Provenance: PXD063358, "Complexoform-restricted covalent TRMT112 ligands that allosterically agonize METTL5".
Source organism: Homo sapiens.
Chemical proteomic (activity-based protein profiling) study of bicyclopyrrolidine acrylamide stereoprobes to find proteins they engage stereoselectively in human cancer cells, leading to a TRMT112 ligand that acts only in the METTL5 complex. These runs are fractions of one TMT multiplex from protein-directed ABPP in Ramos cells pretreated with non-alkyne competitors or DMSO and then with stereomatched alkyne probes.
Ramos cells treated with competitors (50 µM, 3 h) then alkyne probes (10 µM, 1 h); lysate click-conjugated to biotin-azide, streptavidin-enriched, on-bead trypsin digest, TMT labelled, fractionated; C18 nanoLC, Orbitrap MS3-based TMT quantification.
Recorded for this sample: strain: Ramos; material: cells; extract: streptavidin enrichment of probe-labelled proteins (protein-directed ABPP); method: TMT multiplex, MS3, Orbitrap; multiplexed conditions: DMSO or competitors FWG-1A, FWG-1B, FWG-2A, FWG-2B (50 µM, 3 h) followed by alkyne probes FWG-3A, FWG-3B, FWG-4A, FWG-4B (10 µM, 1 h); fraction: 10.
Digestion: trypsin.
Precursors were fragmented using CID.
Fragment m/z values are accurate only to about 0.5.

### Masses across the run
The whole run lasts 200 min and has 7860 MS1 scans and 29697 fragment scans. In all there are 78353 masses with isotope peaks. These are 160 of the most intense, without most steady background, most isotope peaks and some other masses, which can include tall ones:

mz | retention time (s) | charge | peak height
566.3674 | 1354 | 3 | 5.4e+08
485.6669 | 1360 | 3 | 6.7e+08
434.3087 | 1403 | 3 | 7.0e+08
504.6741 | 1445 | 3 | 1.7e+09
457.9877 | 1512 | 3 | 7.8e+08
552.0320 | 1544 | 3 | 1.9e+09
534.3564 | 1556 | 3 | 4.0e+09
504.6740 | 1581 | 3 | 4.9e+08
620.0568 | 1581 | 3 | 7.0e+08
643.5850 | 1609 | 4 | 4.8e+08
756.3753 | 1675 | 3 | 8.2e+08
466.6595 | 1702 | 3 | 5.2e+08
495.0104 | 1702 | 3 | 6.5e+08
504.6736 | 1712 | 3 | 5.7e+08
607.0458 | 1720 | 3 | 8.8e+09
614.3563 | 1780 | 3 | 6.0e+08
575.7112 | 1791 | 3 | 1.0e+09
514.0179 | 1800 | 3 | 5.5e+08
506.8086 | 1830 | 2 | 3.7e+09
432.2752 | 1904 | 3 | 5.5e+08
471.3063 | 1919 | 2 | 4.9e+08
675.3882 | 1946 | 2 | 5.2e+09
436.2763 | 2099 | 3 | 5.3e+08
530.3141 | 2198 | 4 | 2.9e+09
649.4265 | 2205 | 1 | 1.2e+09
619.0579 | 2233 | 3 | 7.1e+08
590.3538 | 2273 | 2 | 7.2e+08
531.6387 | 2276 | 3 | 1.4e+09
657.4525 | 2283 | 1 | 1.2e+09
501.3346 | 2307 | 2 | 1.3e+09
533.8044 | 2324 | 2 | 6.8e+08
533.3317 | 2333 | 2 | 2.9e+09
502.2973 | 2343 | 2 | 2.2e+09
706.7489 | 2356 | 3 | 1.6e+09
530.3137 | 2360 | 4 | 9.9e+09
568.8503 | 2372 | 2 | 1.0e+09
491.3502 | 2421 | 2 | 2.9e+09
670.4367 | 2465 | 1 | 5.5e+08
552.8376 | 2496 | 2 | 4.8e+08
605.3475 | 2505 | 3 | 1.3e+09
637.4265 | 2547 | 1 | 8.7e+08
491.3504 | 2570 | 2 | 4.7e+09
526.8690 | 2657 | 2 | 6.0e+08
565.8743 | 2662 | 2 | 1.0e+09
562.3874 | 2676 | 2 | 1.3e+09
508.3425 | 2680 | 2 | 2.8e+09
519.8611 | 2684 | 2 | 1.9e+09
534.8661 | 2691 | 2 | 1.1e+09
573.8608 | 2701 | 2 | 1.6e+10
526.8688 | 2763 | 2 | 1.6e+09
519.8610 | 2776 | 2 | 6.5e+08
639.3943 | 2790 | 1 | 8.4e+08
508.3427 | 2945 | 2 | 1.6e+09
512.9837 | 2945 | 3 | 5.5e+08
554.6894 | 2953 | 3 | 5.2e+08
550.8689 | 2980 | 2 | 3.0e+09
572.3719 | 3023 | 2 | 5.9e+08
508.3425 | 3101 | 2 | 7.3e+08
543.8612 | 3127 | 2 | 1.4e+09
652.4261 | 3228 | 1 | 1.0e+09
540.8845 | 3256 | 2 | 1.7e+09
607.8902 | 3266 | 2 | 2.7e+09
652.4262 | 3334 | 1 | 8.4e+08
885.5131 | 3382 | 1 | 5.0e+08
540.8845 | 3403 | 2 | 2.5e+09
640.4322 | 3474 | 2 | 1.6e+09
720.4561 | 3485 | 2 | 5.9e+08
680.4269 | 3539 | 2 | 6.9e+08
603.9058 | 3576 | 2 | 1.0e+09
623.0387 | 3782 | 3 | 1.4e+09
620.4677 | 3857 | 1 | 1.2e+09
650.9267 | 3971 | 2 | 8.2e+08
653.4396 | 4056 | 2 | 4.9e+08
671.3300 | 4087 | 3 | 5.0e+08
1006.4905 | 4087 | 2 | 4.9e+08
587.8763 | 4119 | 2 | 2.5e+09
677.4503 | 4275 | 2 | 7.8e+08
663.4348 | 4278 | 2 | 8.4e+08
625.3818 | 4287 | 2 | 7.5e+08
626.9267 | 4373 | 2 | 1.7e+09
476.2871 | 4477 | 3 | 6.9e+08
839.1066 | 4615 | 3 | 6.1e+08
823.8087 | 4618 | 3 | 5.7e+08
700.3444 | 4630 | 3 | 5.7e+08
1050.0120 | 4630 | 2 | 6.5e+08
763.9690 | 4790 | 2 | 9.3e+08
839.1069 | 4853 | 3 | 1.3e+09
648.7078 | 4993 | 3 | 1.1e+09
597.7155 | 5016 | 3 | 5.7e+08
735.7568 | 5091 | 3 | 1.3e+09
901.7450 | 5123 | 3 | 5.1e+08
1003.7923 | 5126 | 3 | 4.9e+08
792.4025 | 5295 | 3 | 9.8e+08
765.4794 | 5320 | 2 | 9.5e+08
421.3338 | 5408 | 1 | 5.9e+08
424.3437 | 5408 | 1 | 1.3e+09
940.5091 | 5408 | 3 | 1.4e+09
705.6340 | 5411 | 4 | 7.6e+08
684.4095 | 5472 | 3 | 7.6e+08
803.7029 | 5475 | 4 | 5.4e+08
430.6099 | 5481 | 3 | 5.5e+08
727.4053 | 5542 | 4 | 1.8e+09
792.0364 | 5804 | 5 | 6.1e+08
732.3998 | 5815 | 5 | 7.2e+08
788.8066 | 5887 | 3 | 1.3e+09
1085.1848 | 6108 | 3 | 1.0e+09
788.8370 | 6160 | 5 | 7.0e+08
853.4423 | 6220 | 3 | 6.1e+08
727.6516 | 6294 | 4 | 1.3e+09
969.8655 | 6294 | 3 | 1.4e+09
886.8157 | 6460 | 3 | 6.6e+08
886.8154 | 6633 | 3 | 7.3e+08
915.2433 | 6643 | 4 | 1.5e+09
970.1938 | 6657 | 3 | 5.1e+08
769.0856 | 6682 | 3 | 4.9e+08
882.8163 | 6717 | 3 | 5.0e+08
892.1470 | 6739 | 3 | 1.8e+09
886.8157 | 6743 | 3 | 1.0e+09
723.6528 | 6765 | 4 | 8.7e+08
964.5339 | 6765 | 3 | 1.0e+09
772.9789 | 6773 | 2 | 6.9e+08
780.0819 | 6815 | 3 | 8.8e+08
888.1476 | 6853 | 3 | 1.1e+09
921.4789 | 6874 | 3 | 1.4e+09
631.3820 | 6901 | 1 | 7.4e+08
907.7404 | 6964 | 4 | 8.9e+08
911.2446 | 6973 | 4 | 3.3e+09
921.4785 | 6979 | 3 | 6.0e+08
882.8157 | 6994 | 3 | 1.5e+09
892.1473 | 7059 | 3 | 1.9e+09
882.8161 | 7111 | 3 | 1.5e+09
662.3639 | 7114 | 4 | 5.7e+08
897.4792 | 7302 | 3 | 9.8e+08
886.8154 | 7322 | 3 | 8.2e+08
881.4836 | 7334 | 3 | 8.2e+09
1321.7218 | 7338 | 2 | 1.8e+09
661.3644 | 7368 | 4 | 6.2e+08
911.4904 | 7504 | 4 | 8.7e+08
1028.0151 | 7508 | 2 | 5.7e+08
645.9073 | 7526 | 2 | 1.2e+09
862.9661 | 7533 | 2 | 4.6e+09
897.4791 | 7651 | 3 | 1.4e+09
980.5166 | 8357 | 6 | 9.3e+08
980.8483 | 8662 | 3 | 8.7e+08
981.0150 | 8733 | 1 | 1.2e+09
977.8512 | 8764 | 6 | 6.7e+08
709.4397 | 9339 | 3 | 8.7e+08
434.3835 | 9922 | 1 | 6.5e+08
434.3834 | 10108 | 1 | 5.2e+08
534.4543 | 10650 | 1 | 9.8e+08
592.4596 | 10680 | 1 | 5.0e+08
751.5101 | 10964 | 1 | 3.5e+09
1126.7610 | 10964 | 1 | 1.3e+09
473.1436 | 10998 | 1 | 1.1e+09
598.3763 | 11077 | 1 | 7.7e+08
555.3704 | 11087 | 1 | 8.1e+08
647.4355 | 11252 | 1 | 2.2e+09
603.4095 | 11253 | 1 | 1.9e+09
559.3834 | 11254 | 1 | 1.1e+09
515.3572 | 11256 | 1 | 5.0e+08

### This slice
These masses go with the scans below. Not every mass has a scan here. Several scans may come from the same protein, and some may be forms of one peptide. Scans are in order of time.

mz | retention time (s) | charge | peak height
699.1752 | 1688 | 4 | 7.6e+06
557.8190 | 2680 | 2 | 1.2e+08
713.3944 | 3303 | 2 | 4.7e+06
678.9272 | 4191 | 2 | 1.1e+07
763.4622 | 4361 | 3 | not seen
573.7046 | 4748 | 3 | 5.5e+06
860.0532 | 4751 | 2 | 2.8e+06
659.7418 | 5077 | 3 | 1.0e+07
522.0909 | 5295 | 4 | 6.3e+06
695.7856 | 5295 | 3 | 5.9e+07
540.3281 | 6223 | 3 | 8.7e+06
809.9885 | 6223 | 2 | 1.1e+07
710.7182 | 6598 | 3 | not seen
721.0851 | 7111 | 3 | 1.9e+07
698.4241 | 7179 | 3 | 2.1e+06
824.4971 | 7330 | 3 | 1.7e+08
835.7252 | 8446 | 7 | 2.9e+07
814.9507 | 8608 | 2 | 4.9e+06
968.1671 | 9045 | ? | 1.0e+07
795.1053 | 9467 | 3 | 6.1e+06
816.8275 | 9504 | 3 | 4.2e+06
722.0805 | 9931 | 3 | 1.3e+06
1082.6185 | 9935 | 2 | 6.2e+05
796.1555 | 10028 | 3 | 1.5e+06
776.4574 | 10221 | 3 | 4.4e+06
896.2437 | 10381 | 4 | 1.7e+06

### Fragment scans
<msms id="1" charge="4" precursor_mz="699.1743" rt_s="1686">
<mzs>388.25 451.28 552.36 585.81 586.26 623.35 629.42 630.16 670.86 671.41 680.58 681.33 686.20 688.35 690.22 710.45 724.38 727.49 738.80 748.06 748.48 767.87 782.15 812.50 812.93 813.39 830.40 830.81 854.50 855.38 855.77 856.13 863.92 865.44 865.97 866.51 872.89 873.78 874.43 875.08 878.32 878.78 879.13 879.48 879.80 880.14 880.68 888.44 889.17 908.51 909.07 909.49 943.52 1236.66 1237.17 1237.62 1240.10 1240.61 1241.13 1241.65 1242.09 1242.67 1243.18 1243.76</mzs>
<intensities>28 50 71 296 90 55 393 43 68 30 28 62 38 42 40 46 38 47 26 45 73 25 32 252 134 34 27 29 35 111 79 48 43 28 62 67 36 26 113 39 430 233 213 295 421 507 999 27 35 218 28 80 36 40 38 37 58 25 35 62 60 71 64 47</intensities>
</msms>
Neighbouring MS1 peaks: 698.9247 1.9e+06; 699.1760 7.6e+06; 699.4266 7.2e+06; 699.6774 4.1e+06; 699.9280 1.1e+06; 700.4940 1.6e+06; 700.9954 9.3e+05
Leading candidate: [TMTpro]-TSSGTK[TMTpro]PSVK[TMTpro]PTSATK[TMTpro] (prob. 99%)
Protein: Zinc finger protein 638 (ZNF638, Q14966)
Fragment annotation: 629.42 (b10^3), 585.81 (b6^2), 812.50 (y10^2), 908.51 (y6), 623.35 (y3), 451.28 (y1), 727.49 (b9^2), 710.45 (y4)

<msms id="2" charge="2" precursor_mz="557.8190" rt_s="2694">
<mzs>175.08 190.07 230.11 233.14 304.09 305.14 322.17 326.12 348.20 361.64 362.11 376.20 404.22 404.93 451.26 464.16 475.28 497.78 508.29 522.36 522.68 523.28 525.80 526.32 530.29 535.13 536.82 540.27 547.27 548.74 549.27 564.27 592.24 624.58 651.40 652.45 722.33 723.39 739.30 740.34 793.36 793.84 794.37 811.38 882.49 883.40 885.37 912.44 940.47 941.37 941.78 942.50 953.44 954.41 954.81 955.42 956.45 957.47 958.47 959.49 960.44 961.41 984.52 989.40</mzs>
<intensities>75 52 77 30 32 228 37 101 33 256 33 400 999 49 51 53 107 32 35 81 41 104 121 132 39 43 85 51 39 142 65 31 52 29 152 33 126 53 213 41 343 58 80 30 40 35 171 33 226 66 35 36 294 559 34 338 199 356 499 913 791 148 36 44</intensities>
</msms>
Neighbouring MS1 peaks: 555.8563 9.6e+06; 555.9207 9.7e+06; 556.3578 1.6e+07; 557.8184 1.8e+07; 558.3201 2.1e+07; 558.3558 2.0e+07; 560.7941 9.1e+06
Leading candidate: [TMTpro]-AFQAAFR (prob. 99%)
Protein: Condensin complex subunit 1 (NCAPD2, Q15021)
Fragment annotation: 376.20 (b1), 793.36 (b5), 305.14 (y2-17), 940.47 (b6), 739.30 (y6), 651.40 (b3), 548.74 (precursor-18^2), 722.33 (b4), 523.28 (b2), 175.08 (y1), 941.37 (b6 isotope), 723.39 (b4 isotope), 464.16 (y4), 592.24 (y5), 740.34 (y6 isotope), 322.17 (y2), 348.20 (a1), 652.45 (b3 isotope), 912.44 (a6), 304.09 (y2-18)

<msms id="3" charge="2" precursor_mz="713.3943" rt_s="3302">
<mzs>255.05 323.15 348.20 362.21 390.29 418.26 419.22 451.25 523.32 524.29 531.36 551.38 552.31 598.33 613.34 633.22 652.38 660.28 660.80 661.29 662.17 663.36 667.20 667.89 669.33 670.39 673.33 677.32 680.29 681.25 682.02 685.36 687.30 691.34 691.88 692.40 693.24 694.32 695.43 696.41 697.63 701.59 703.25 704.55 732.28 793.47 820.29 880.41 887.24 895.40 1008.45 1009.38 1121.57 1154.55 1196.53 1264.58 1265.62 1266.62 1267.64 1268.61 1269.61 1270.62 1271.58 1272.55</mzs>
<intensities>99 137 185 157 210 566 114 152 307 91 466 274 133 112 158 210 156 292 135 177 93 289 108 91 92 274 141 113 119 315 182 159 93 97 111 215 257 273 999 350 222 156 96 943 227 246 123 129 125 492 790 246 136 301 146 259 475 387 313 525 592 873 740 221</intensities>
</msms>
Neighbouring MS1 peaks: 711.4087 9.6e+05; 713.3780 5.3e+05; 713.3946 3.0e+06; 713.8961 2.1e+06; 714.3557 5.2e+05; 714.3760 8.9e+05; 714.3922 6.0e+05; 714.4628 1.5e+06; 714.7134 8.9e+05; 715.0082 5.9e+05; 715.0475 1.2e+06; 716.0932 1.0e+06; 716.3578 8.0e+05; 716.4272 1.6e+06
Leading candidate: [TMTpro]-LLYVSC[Carbamidomethyl]NPR (prob. 99%)
Protein: tRNA (uracil-5-)-methyltransferase homolog A (TRMT2A, Q8IZ69)
Fragment annotation: 704.55 (precursor-18^2), 1008.45 (y8), 418.26 (b1), 895.40 (y7), 531.36 (b2), 1154.55 (b7), 694.32 (b3), 793.47 (b4), 1009.38 (y8 isotope), 732.28 (y6), 390.29 (a1), 633.22 (y5), 880.41 (b5), 419.22 (b1 isotope)

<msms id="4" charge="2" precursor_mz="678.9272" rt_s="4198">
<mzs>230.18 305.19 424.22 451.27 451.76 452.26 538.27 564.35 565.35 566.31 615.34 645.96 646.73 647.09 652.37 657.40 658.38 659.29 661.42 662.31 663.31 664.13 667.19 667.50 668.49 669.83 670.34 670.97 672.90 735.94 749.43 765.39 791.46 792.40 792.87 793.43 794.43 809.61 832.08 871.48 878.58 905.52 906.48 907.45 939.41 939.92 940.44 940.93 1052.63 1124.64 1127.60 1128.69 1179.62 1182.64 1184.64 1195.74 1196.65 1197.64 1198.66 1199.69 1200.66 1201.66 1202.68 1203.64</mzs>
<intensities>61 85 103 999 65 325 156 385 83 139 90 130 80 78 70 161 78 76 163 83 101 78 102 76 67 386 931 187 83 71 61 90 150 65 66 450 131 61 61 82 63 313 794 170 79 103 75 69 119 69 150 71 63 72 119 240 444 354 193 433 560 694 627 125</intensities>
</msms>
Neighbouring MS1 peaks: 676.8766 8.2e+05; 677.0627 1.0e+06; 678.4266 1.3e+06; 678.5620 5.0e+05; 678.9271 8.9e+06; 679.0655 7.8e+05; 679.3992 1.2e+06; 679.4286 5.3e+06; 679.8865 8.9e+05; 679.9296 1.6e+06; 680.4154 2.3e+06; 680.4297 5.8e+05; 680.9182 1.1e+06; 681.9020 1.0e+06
Leading candidate: [TMTpro]-FLGIGNK[TMTpro] (prob. 90%)
Protein: Sterile alpha motif domain-containing protein 9 (SAMD9, Q5K651)
Fragment annotation: 451.27 (y1), 670.34 (precursor-18^2), 906.48 (b6), 905.52 (y6), 907.45 (b6 isotope), 424.22 (a1), 565.35 (y2 or b2), 878.58 (a6)

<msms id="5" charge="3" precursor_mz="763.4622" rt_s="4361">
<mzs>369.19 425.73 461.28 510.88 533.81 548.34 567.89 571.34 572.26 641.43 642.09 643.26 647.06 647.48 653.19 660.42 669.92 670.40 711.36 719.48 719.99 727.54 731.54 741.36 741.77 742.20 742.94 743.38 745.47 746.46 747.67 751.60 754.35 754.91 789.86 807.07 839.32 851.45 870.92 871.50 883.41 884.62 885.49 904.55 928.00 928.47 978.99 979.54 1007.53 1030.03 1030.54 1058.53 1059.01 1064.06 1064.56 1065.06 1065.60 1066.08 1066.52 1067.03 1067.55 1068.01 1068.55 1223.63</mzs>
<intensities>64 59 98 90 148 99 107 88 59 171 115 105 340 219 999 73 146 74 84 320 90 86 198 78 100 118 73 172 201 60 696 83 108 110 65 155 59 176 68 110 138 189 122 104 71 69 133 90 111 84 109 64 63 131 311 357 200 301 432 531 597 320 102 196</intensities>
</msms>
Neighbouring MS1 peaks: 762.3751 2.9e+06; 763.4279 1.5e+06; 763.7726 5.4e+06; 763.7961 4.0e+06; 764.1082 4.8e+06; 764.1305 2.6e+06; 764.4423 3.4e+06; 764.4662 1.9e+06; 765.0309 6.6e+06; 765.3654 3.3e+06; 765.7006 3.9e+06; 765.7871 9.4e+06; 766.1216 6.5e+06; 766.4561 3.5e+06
Leading candidate: [TMTpro]-K[TMTpro]LAVNFGVSK[TMTpro]PSE (prob. 99%)
Protein: 5'-3' exoribonuclease 1 (XRN1, Q8IZH2)
Fragment annotation: 653.19 (b10^3), 719.48 (b8^2), 851.45 (y5), 641.43 (b6^2), 669.92 (b7^2), 978.99 (b10^2), 1007.53 (y7), 567.89 (b5^2), 904.55 (b3-17), 461.28 (b3^2), 510.88 (b4^2), 369.19 (b1^2), 425.73 (b2^2)

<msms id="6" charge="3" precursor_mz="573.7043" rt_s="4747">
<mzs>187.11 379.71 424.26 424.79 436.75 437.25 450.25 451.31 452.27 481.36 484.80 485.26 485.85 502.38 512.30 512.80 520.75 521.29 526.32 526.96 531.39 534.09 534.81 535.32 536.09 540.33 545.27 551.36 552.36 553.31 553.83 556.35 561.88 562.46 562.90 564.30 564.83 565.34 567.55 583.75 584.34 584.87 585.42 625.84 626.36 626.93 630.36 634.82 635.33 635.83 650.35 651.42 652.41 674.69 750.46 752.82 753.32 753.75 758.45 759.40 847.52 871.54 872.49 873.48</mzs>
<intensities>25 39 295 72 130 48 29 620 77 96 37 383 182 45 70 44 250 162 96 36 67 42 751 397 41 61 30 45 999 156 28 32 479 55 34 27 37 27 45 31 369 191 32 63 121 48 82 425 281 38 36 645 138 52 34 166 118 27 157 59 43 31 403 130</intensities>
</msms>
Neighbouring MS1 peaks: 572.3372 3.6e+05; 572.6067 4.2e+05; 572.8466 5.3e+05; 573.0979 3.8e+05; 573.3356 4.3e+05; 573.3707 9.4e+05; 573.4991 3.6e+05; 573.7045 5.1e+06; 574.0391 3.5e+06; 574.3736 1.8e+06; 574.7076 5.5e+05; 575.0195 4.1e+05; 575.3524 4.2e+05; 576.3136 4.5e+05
Leading candidate: [TMTpro]-LIVQNPVVTK[TMTpro] (prob. 99%)
Protein: Ubiquitin carboxyl-terminal hydrolase 34 (USP34, Q70CQ2)
Fragment annotation: 552.36 (y2), 534.81 (b7^2), 651.42 (y3), 451.31 (y1), 634.82 (b9^2), 872.49 (b5), 485.26 (b6^2), 584.34 (b8^2), 424.26 (y5^2), 758.45 (b4), 553.31 (y2 isotope), 652.41 (y3 isotope), 436.75 (b5^2), 873.48 (b5 isotope), 626.36 (b9-18^2 or b9-17^2), 481.36 (y6^2), 526.32 (b7-18^2 or b7-17^2), 630.36 (b3), 452.27 (y1 isotope), 531.39 (b2), 759.40 (b4 isotope), 847.52 (y5), 750.46 (y4)

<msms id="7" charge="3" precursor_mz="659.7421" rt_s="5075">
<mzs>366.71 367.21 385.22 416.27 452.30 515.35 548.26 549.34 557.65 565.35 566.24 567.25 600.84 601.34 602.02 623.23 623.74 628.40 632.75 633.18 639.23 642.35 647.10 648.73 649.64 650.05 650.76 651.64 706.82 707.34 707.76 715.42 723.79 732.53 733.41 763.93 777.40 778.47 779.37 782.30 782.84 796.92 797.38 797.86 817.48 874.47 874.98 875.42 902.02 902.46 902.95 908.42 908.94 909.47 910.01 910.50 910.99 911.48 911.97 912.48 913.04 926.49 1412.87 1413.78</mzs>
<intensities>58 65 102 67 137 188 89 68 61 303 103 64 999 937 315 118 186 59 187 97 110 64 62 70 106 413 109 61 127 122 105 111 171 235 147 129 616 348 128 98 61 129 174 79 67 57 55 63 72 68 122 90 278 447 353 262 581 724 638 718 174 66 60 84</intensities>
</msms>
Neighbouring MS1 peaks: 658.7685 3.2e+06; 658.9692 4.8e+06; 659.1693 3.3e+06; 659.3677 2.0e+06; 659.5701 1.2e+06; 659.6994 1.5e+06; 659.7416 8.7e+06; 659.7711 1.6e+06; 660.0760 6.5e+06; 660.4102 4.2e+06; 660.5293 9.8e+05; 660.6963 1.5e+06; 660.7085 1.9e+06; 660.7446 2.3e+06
Leading candidate: [TMTpro]-FLPDAQALK[TMTpro]PIR (prob. 99%)
Protein: Ubiquitin carboxyl-terminal hydrolase 34 (USP34, Q70CQ2)
Fragment annotation: 600.84 (y8^2), 777.40 (b4), 778.47 (b4 isotope), 565.35 (b2 or y7^2), 515.35 (b7-18^2), 797.38 (b9^2), 452.30 (b1), 763.93 (y11^2), 706.82 (y10^2), 385.22 (y3), 902.02 (b11^2), 817.48 (y4), 367.21 (y3-18), 1412.87 (y10)

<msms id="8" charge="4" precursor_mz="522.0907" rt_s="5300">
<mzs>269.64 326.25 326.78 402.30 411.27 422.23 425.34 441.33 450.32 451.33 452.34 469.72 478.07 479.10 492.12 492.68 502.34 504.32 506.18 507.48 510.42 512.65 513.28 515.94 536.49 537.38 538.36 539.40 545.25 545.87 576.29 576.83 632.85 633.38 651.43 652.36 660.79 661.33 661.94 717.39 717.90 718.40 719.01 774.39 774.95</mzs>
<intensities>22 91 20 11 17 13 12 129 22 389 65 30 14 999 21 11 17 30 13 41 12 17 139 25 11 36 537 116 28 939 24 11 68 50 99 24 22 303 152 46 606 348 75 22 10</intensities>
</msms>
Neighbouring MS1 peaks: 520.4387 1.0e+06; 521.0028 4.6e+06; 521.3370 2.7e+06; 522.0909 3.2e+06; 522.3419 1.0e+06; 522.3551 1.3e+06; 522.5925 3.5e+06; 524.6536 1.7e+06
Leading candidate: [TMTpro]-K[TMTpro]ITEAIGIISK[TMTpro] (prob. 99%)
Protein: Condensin complex subunit 1 (NCAPD2, Q15021)
Fragment annotation: 717.90 (b8^2), 538.36 (y2), 451.33 (y1), 661.33 (b7^2), 539.40 (y2 isotope), 651.43 (y3), 326.25 (y3^2), 632.85 (b6^2), 452.34 (y1 isotope), 652.36 (y3 isotope), 576.29 (b5^2)

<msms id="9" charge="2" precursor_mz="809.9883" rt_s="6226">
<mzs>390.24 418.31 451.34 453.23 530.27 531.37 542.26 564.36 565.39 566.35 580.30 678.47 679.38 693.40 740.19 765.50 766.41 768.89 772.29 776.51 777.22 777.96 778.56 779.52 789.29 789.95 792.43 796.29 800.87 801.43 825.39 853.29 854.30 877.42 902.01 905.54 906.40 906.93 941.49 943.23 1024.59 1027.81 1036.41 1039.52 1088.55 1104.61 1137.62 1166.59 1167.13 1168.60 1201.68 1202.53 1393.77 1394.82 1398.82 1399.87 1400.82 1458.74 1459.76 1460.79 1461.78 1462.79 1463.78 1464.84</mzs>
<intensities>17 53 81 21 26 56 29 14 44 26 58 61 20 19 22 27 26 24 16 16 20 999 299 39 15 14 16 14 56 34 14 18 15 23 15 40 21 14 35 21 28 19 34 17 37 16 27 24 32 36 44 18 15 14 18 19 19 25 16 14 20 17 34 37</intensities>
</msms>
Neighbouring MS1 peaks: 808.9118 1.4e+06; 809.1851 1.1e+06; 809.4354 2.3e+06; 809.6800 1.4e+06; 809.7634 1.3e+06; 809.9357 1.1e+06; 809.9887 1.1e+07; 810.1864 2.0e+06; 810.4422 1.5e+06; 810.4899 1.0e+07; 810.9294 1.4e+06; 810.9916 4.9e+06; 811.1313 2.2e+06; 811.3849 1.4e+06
Leading candidate: [TMTpro]-LLFTM[Oxidation]LEK[TMTpro] (prob. 99%)
Protein: Condensin complex subunit 1 (NCAPD2, Q15021)
Fragment annotation: 451.34 (y1), 678.47 (b3), 580.30 (y2), 531.37 (b2), 418.31 (b1), 1201.68 (y7), 779.52 (b4), 1088.55 (y6), 1168.60 (b7), 941.49 (y5), 679.38 (b3 isotope), 693.40 (y3), 1202.53 (y7 isotope)

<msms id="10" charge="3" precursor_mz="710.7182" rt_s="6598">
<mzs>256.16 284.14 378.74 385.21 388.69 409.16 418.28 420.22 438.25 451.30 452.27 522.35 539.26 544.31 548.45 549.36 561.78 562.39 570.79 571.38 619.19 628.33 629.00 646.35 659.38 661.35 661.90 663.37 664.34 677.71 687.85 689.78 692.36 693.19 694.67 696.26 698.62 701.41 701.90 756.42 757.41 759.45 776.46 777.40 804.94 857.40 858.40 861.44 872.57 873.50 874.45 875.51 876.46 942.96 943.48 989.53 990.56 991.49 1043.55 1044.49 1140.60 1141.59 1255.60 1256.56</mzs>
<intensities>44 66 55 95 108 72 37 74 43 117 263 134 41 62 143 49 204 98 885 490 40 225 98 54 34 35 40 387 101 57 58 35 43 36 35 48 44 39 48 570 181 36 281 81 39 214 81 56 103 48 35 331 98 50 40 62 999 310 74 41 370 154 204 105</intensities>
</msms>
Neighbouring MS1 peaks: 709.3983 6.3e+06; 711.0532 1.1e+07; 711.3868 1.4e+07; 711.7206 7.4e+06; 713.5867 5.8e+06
Leading candidate: [TMTpro]-FPNLVDPWTPHLYAR (prob. 99%)
Protein: Condensin complex subunit 1 (NCAPD2, Q15021)
Fragment annotation: 990.56 (b6), 570.79 (y9^2), 756.42 (y6), 663.37 (b3), 1140.60 (y9), 875.51 (b5), 991.49 (b6 isotope), 776.46 (b4), 452.27 (b1), 628.33 (y10^2 or b8-18^2), 857.40 (y7), 561.78 (y9-18^2), 1255.60 (y10), 757.41 (y6 isotope), 1141.59 (y9 isotope), 522.35 (y4), 388.69 (b4^2), 1256.56 (y10 isotope), 664.34 (b3 isotope), 876.46 (b5 isotope), 858.40 (y7 isotope), 777.40 (b4 isotope), 1043.55 (y8), 420.22 (y7-18^2), 409.16 (y3), 544.31 (b7^2), 687.85 (b9^2), 861.44 (b12^2), 378.74 (y6^2), 646.35 (b3-17), 942.96 (b13^2), 549.36 (b2), 1044.49 (y8 isotope), 804.94 (b11^2), 759.45 (b4-17), 659.38 (y5)

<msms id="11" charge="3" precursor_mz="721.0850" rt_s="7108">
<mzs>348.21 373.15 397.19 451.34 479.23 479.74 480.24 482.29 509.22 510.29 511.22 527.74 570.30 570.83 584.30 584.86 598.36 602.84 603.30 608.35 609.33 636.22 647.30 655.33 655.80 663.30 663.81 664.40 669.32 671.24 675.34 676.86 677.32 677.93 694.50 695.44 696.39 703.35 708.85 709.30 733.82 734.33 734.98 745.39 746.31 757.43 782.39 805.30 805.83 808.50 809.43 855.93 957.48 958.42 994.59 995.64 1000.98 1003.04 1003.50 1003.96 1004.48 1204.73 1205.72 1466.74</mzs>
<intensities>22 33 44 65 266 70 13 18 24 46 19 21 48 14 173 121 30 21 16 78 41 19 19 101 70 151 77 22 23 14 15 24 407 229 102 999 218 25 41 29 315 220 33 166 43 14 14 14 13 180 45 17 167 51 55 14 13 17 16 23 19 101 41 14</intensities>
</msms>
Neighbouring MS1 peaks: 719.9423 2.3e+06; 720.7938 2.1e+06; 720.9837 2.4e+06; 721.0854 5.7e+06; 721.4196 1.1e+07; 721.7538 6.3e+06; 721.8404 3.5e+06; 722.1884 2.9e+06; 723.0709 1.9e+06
Leading candidate: [TMTpro]-GFVHPDPLWIPFK[TMTpro] (prob. 99%)
Protein: Condensin complex subunit 1 (NCAPD2, Q15021)
Fragment annotation: 695.44 (y3), 677.32 (b9^2), 733.82 (b10^2), 479.23 (b6^2), 696.39 (y3 isotope), 808.50 (y4), 584.30 (b8^2), 957.48 (b6), 745.39 (b4), 1204.73 (y7), 608.35 (b3), 451.34 (y1), 994.59 (y5), 958.42 (b6 isotope), 809.43 (y4 isotope), 746.31 (b4 isotope), 708.85 (y9^2), 609.33 (b3 isotope), 1205.72 (y7 isotope), 373.15 (b4^2), 598.36 (y2), 509.22 (b2), 348.21 (y3^2), 602.84 (y7^2), 527.74 (b7^2), 995.64 (y5 isotope)

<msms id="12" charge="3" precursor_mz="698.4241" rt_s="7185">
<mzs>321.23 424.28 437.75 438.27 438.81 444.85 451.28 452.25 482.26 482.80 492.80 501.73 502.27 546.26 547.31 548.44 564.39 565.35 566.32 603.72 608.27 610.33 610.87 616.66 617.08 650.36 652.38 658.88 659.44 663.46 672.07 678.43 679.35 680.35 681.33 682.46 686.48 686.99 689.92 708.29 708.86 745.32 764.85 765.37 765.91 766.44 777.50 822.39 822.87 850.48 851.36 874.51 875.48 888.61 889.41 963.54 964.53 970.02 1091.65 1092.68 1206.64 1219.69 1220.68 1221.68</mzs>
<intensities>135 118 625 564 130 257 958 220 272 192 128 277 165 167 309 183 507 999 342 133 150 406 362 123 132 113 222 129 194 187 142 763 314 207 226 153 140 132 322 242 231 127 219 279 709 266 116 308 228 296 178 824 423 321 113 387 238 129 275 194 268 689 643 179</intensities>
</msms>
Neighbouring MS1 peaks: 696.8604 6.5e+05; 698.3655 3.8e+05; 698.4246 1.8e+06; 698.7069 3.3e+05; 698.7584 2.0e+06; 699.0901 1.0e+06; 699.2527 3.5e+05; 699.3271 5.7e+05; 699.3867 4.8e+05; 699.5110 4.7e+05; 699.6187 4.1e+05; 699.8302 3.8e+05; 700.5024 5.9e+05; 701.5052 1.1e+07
Leading candidate: [TMTpro]-LLFDGLQQPVLNK[TMTpro] (prob. 99%)
Protein: Sorting nexin-14 (SNX14, Q9Y5W7)
Fragment annotation: 565.35 (y2), 451.28 (y1), 874.51 (y5), 678.43 (y3 or b3), 1219.69 (b8), 1220.68 (b8 isotope), 437.75 (y5^2), 875.48 (y5 isotope), 610.33 (b8^2), 963.54 (b6), 566.32 (y2 isotope), 547.31 (y2-18), 822.39 (b12^2), 850.48 (b5), 501.73 (y6^2), 1091.65 (b7), 482.26 (b6^2), 708.29 (y10^2 or b10^2), 964.53 (b6 isotope), 452.25 (y1 isotope), 764.85 (b11^2), 1092.68 (b7 isotope), 851.36 (b5 isotope), 546.26 (b7^2), 658.88 (b9^2), 777.50 (y4)

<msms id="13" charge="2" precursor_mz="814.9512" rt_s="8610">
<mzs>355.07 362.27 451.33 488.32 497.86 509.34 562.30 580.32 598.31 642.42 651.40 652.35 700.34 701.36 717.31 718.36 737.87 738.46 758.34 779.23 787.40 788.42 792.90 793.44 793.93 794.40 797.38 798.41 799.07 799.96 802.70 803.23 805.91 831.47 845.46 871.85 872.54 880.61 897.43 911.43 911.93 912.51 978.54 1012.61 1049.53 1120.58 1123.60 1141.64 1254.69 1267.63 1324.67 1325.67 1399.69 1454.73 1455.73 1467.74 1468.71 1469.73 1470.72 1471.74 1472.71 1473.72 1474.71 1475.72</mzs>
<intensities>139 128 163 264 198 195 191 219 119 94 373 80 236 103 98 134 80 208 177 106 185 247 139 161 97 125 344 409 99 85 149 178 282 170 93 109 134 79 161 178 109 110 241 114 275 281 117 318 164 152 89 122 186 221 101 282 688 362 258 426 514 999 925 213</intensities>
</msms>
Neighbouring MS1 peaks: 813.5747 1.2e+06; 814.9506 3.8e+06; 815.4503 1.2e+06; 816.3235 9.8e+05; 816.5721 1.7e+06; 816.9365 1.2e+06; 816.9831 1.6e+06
Leading candidate: [TMTpro]-GFAAFLTELAER (prob. 99%)
Protein: Condensin complex subunit 1 (NCAPD2, Q15021)
Fragment annotation: 798.41 (b5), 651.40 (b4), 1141.64 (b8), 805.91 (precursor-18^2), 1120.58 (y10), 1049.53 (y9), 488.32 (y4), 978.54 (y8), 700.34 (y6-18), 1454.73 (b11), 580.32 (b3), 509.34 (b2), 562.30 (b3-18), 911.43 (b6), 831.47 (y7), 1254.69 (b9), 1267.63 (y11), 718.36 (y6), 362.27 (b1), 1325.67 (b10), 1123.60 (b8-18), 1012.61 (b7), 1455.73 (b11 isotope), 652.35 (b4 isotope)

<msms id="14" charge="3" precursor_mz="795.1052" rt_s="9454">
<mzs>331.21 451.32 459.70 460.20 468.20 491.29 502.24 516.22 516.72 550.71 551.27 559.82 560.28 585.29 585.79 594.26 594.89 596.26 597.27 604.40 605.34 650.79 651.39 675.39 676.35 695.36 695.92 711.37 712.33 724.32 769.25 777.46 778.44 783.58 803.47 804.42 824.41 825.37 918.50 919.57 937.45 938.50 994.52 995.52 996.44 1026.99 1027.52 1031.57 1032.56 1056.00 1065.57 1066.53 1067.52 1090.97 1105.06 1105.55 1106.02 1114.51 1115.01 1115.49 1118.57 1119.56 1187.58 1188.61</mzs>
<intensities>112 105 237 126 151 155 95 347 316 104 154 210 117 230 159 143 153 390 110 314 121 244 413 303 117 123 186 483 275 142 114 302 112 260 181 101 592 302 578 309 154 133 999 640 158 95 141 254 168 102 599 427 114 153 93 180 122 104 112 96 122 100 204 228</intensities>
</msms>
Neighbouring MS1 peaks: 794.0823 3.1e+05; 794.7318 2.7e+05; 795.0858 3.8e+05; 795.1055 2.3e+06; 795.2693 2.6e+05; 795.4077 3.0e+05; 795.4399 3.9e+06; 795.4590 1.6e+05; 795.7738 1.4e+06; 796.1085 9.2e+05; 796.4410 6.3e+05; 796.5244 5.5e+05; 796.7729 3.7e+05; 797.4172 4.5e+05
Leading candidate: [TMTpro]-WIAQDLSSLAGLLDQHGVR (prob. 99%)
Protein: Prostamide/prostaglandin F synthase (PRXL2B, Q8TBF2)
Fragment annotation: 994.52 (y9), 995.52 (y9 isotope), 1065.57 (y10), 824.41 (y7), 918.50 (b5), 711.37 (y6), 1066.53 (y10 isotope), 596.26 (y5), 604.40 (b2), 919.57 (b5 isotope), 675.39 (b3), 825.37 (y7 isotope), 712.33 (y6 isotope), 1031.57 (b6), 1188.61 (b8-17), 1187.58 (b8-18), 803.47 (b4), 1105.55 (b18^2), 1032.56 (b6 isotope), 491.29 (b1), 937.45 (y8), 468.20 (y4), 1027.52 (b16^2), 695.36 (b10^2), 1118.57 (b7), 605.34 (b2 isotope), 676.35 (b3 isotope), 331.21 (y3), 597.27 (y5 isotope), 804.42 (b4 isotope), 1119.56 (b7 isotope)

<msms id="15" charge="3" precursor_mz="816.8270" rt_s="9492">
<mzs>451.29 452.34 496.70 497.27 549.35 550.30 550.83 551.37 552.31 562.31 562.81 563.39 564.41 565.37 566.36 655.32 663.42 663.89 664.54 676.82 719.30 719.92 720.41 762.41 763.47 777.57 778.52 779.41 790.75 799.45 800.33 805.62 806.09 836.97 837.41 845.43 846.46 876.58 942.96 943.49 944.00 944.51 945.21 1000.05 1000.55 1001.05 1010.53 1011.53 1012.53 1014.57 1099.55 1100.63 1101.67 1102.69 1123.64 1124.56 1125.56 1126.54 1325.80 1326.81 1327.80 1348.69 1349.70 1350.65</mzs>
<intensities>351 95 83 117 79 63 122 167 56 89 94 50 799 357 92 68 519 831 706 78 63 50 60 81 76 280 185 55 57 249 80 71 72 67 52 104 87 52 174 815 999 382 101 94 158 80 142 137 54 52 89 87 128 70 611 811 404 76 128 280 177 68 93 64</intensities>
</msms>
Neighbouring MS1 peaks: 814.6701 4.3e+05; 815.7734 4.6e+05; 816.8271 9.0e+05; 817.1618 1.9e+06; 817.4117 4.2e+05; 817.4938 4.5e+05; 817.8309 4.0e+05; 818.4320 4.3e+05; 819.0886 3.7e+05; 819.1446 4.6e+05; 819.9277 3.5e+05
Leading candidate: [TMTpro]-QTLESFIPQPLINVIK[TMTpro] (prob. 99%)
Protein: tRNA (cytosine(34)-C(5))-methyltransferase, mitochondrial (NSUN3, Q9H649)
Fragment annotation: 663.89 (y9^2), 943.49 (b14^2), 564.41 (y2), 1123.64 (b7), 663.42 (y3), 565.37 (y2 isotope), 451.29 (y1), 777.57 (y4), 1010.53 (b6), 1325.80 (y9), 550.83 (y7^2), 845.43 (b5-18), 452.34 (y1 isotope), 562.31 (b7^2), 1348.69 (b9), 719.92 (y10^2)

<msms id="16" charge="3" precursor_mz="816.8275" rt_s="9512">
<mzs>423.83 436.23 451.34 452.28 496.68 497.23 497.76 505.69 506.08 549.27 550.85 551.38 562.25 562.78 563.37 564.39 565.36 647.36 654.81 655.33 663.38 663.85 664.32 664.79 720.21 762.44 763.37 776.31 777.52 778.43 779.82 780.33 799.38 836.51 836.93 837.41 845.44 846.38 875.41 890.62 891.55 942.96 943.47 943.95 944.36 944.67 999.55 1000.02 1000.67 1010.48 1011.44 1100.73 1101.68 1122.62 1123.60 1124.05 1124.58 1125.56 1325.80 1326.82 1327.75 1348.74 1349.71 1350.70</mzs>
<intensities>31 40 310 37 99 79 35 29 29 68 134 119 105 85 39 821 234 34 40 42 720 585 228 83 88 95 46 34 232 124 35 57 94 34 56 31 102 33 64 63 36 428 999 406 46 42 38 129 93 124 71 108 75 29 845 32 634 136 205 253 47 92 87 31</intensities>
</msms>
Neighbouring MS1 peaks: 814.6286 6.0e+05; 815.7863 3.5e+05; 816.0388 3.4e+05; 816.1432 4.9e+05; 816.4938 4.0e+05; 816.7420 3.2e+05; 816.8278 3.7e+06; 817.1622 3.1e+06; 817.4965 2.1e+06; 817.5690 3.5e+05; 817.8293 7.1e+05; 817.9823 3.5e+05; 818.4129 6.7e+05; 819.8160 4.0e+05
The same precursor as scan 15 and at about the same time. Recurring here: that scan's b14^2, y1, y2, y4, y7^2, y9, y9^2 and y10^2.
Leading candidate: [TMTpro]-QTLESFIPQPLINVIK[TMTpro] (prob. 99%)
Protein: tRNA (cytosine(34)-C(5))-methyltransferase, mitochondrial (NSUN3, Q9H649)
Fragment annotation: 943.47 (b14^2), 1123.60 (b7), 564.39 (y2), 663.85 (y9^2), 451.34 (y1), 565.36 (y2 isotope), 777.52 (y4), 1325.80 (y9), 550.85 (y7^2), 778.43 (y4 isotope), 1010.48 (b6), 1100.73 (y7), 845.44 (b5-18), 1348.74 (b9), 720.21 (y10^2), 1349.71 (b9 isotope), 1101.68 (y7 isotope), 1011.44 (b6 isotope), 890.62 (y5), 452.28 (y1 isotope), 891.55 (y5 isotope), 776.31 (b4), 836.51 (b12^2), 647.36 (b3)

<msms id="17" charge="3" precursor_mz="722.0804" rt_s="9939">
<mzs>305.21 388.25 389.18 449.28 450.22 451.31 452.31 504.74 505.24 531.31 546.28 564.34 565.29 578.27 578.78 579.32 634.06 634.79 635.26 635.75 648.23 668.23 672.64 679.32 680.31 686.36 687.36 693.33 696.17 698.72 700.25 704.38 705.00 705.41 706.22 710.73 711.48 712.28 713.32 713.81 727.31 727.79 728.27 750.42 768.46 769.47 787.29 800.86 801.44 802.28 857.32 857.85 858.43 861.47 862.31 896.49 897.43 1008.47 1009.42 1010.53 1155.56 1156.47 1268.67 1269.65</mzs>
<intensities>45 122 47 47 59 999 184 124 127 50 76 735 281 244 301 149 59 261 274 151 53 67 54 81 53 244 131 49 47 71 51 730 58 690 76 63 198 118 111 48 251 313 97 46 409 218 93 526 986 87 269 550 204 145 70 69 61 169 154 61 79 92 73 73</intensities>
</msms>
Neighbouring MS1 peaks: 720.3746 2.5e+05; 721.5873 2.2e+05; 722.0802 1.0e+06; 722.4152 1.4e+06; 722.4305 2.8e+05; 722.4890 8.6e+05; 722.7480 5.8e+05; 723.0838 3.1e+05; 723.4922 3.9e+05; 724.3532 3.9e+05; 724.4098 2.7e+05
Leading candidate: [TMTpro]-DVDNLFFLQGFLK[TMTpro] (prob. 99%)
Protein: DENN domain-containing protein 4B (DENND4B, O75064)
Fragment annotation: 451.31 (y1), 564.34 (y2), 857.85 (b12^2), 800.86 (b11^2), 768.46 (y4), 727.79 (b10^2), 565.29 (y2 isotope), 635.26 (b8^2), 578.27 (b7^2), 769.47 (y4 isotope), 711.48 (y3), 452.31 (y1 isotope), 1008.47 (b6), 861.47 (b5), 504.74 (b6^2), 712.28 (y3 isotope), 1155.56 (b7), 546.28 (y2-18), 1269.65 (b8 isotope), 1268.67 (b8), 862.31 (b5 isotope), 896.49 (y5), 693.33 (y3-18), 750.42 (y4-18)

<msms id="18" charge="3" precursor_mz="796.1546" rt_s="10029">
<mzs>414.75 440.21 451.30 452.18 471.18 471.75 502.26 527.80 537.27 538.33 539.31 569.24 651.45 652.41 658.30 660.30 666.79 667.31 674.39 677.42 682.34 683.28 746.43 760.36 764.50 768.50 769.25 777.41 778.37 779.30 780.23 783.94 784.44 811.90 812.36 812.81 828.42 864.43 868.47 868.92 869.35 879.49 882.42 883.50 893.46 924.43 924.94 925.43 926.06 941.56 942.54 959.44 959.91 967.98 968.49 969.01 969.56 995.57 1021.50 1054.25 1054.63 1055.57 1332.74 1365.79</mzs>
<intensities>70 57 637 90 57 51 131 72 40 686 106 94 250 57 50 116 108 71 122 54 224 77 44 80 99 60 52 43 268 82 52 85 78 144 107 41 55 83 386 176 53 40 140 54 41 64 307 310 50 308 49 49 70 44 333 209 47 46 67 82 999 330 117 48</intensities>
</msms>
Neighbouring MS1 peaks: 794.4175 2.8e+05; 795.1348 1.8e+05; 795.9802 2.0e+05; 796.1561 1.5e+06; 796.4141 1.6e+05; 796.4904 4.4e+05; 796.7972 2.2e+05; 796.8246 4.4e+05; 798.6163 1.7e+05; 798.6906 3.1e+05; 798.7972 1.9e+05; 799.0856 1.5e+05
Leading candidate: [TMTpro]-QLNPALIPTLQELLSK[TMTpro] (prob. 99%)
Protein: Ubiquitin carboxyl-terminal hydrolase 34 (USP34, Q70CQ2)
Fragment annotation: 1054.63 (b7), 538.33 (y2), 451.30 (y1), 868.47 (b13^2), 968.49 (b15^2), 1055.57 (b7 isotope), 925.43 (b14^2), 941.56 (b6), 651.45 (y3), 811.90 (b12^2), 674.39 (b10-18^2), 1332.74 (y9), 660.30 (b3), 666.79 (y9^2), 539.31 (y2 isotope), 764.50 (y4), 452.18 (y1 isotope), 864.43 (y13^2), 1021.50 (y6), 924.43 (b6-17), 652.41 (y3 isotope), 828.42 (b5), 942.54 (b6 isotope), 1365.79 (b10), 746.43 (y4-18), 893.46 (y5)

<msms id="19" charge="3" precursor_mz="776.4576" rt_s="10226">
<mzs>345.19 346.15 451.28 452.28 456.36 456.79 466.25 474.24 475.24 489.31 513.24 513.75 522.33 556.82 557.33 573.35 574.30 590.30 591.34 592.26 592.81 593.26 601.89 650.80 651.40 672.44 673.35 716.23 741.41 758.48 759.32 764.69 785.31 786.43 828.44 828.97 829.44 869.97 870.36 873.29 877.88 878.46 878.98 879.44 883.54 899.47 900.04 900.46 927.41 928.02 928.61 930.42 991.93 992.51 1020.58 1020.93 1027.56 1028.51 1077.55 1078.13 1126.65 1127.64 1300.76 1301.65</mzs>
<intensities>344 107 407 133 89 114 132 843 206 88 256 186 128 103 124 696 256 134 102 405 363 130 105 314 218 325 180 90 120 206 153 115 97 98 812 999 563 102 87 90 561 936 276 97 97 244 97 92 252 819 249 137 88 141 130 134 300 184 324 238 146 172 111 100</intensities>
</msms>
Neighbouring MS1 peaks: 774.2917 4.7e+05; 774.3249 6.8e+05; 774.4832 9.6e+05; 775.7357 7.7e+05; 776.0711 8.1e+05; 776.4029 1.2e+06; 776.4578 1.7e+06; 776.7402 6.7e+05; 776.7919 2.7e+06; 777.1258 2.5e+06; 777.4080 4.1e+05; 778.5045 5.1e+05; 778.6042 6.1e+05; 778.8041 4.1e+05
Leading candidate: [TMTpro]-ALTPAATLSAVQNLVVEGLR (prob. 99%)
Protein: AMSH-like protease (STAMBPL1, Q96FJ0)
Fragment annotation: 828.97 (b14^2), 878.46 (b15^2), 474.24 (y4), 928.02 (b16^2), 573.35 (y5), 592.26 (b10-18^2), 345.19 (y3), 672.44 (y6), 1077.55 (b19^2), 650.80 (b11^2), 1027.56 (y9), 574.30 (y5 isotope), 899.47 (y8), 475.24 (y4 isotope), 758.48 (b5), 1028.51 (y9 isotope), 673.35 (y6 isotope), 1126.65 (y10), 992.51 (b17^2), 930.42 (b7), 590.30 (b3 or y11-18^2), 1020.58 (b18^2), 1300.76 (b11), 869.97 (y17^2), 1301.65 (b11 isotope), 785.31 (y15^2 or y7), 489.31 (b2)

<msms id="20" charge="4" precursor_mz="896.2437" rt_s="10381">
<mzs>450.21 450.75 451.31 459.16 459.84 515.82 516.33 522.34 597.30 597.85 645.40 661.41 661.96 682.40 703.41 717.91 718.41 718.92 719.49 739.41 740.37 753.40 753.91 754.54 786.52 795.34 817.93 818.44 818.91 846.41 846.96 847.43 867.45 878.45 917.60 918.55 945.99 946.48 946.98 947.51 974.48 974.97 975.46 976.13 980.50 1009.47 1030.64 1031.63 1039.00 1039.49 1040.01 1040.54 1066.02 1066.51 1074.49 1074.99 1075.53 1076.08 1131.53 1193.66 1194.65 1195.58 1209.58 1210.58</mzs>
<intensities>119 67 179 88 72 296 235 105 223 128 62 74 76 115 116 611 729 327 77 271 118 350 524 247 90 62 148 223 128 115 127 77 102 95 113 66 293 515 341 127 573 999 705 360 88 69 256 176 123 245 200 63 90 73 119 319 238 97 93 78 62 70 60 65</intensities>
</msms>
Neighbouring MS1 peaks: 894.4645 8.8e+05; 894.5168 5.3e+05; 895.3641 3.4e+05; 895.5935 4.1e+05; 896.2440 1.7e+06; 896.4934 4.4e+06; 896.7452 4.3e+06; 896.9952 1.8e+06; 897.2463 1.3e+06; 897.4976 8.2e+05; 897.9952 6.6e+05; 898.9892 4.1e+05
Leading candidate: [TMTpro]-EVAVTLIYQLAEGPEVIC[Carbamidomethyl]AQILQGC[Carbamidomethyl]AK[TMTpro] (prob. 99%)
Protein: Condensin complex subunit 1 (NCAPD2, Q15021)
Fragment annotation: 974.97 (y15^2), 946.48 (y14^2), 1074.99 (y17^2), 739.41 (y4), 1030.64 (b7), 1039.49 (y16^2), 1075.53 (y7-18), 451.31 (y1), 1031.63 (b7 isotope), 846.96 (b13^2), 740.37 (y4 isotope), 703.41 (b4), 682.40 (y3), 917.60 (b6), 522.34 (y2), 867.45 (y5), 1131.53 (y18^2), 786.52 (b5-18), 980.50 (y6), 1193.66 (b8), 918.55 (b6 isotope), 1194.65 (b8 isotope)

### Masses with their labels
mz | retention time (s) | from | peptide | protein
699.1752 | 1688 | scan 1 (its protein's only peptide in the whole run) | [TMTpro]-TSSGTK[TMTpro]PSVK[TMTpro]PTSATK[TMTpro] | ZNF638 (rests on one peptide)
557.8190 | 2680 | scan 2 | [TMTpro]-AFQAAFR | NCAPD2
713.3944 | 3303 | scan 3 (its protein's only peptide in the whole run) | [TMTpro]-LLYVSC[Carbamidomethyl]NPR | TRMT2A (rests on one peptide)
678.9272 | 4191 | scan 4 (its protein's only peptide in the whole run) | [TMTpro]-FLGIGNK[TMTpro] | SAMD9 (rests on one peptide)
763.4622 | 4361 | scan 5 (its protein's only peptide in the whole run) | [TMTpro]-K[TMTpro]LAVNFGVSK[TMTpro]PSE | XRN1 (rests on one peptide)
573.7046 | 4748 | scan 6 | [TMTpro]-LIVQNPVVTK[TMTpro] | USP34
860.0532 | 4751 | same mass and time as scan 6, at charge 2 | [TMTpro]-LIVQNPVVTK[TMTpro] | USP34
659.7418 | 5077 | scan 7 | [TMTpro]-FLPDAQALK[TMTpro]PIR | USP34
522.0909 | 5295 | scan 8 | [TMTpro]-K[TMTpro]ITEAIGIISK[TMTpro] | NCAPD2
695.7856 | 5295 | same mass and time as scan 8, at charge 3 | [TMTpro]-K[TMTpro]ITEAIGIISK[TMTpro] | NCAPD2
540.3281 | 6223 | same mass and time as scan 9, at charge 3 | [TMTpro]-LLFTM[Oxidation]LEK[TMTpro] | NCAPD2
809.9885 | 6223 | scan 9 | [TMTpro]-LLFTM[Oxidation]LEK[TMTpro] | NCAPD2
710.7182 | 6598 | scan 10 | [TMTpro]-FPNLVDPWTPHLYAR | NCAPD2
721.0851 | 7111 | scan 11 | [TMTpro]-GFVHPDPLWIPFK[TMTpro] | NCAPD2
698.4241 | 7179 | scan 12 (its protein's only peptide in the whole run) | [TMTpro]-LLFDGLQQPVLNK[TMTpro] | SNX14 (rests on one peptide)
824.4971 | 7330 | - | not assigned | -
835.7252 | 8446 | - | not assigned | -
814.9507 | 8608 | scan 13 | [TMTpro]-GFAAFLTELAER | NCAPD2
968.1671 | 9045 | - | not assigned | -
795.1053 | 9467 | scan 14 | [TMTpro]-WIAQDLSSLAGLLDQHGVR | PRXL2B
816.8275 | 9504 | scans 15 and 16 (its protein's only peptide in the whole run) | [TMTpro]-QTLESFIPQPLINVIK[TMTpro] | NSUN3 (rests on one peptide)
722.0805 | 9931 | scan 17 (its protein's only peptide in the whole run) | [TMTpro]-DVDNLFFLQGFLK[TMTpro] | DENND4B (rests on one peptide)
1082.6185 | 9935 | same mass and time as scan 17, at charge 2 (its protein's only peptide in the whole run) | [TMTpro]-DVDNLFFLQGFLK[TMTpro] | DENND4B (rests on one peptide)
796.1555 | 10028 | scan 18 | [TMTpro]-QLNPALIPTLQELLSK[TMTpro] | USP34
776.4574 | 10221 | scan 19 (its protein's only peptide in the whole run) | [TMTpro]-ALTPAATLSAVQNLVVEGLR | STAMBPL1 (rests on one peptide)
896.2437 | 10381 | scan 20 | [TMTpro]-EVAVTLIYQLAEGPEVIC[Carbamidomethyl]AQILQGC[Carbamidomethyl]AK[TMTpro] | NCAPD2

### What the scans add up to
- Scans 2, 8, 9, 10, 11, 13 and 20: 7 peptides of Condensin complex subunit 1 (NCAPD2, Q15021). These scans cover residues 43-49, 299-310, 633-643, 856-895, 1058-1065 and 1086-1100 of its 1401 residues.
- Scans 6, 7 and 18: 3 peptides of Ubiquitin carboxyl-terminal hydrolase 34 (USP34, Q70CQ2). These scans cover residues 1706-1717, 2818-2827 and 3307-3322 of its 3546 residues.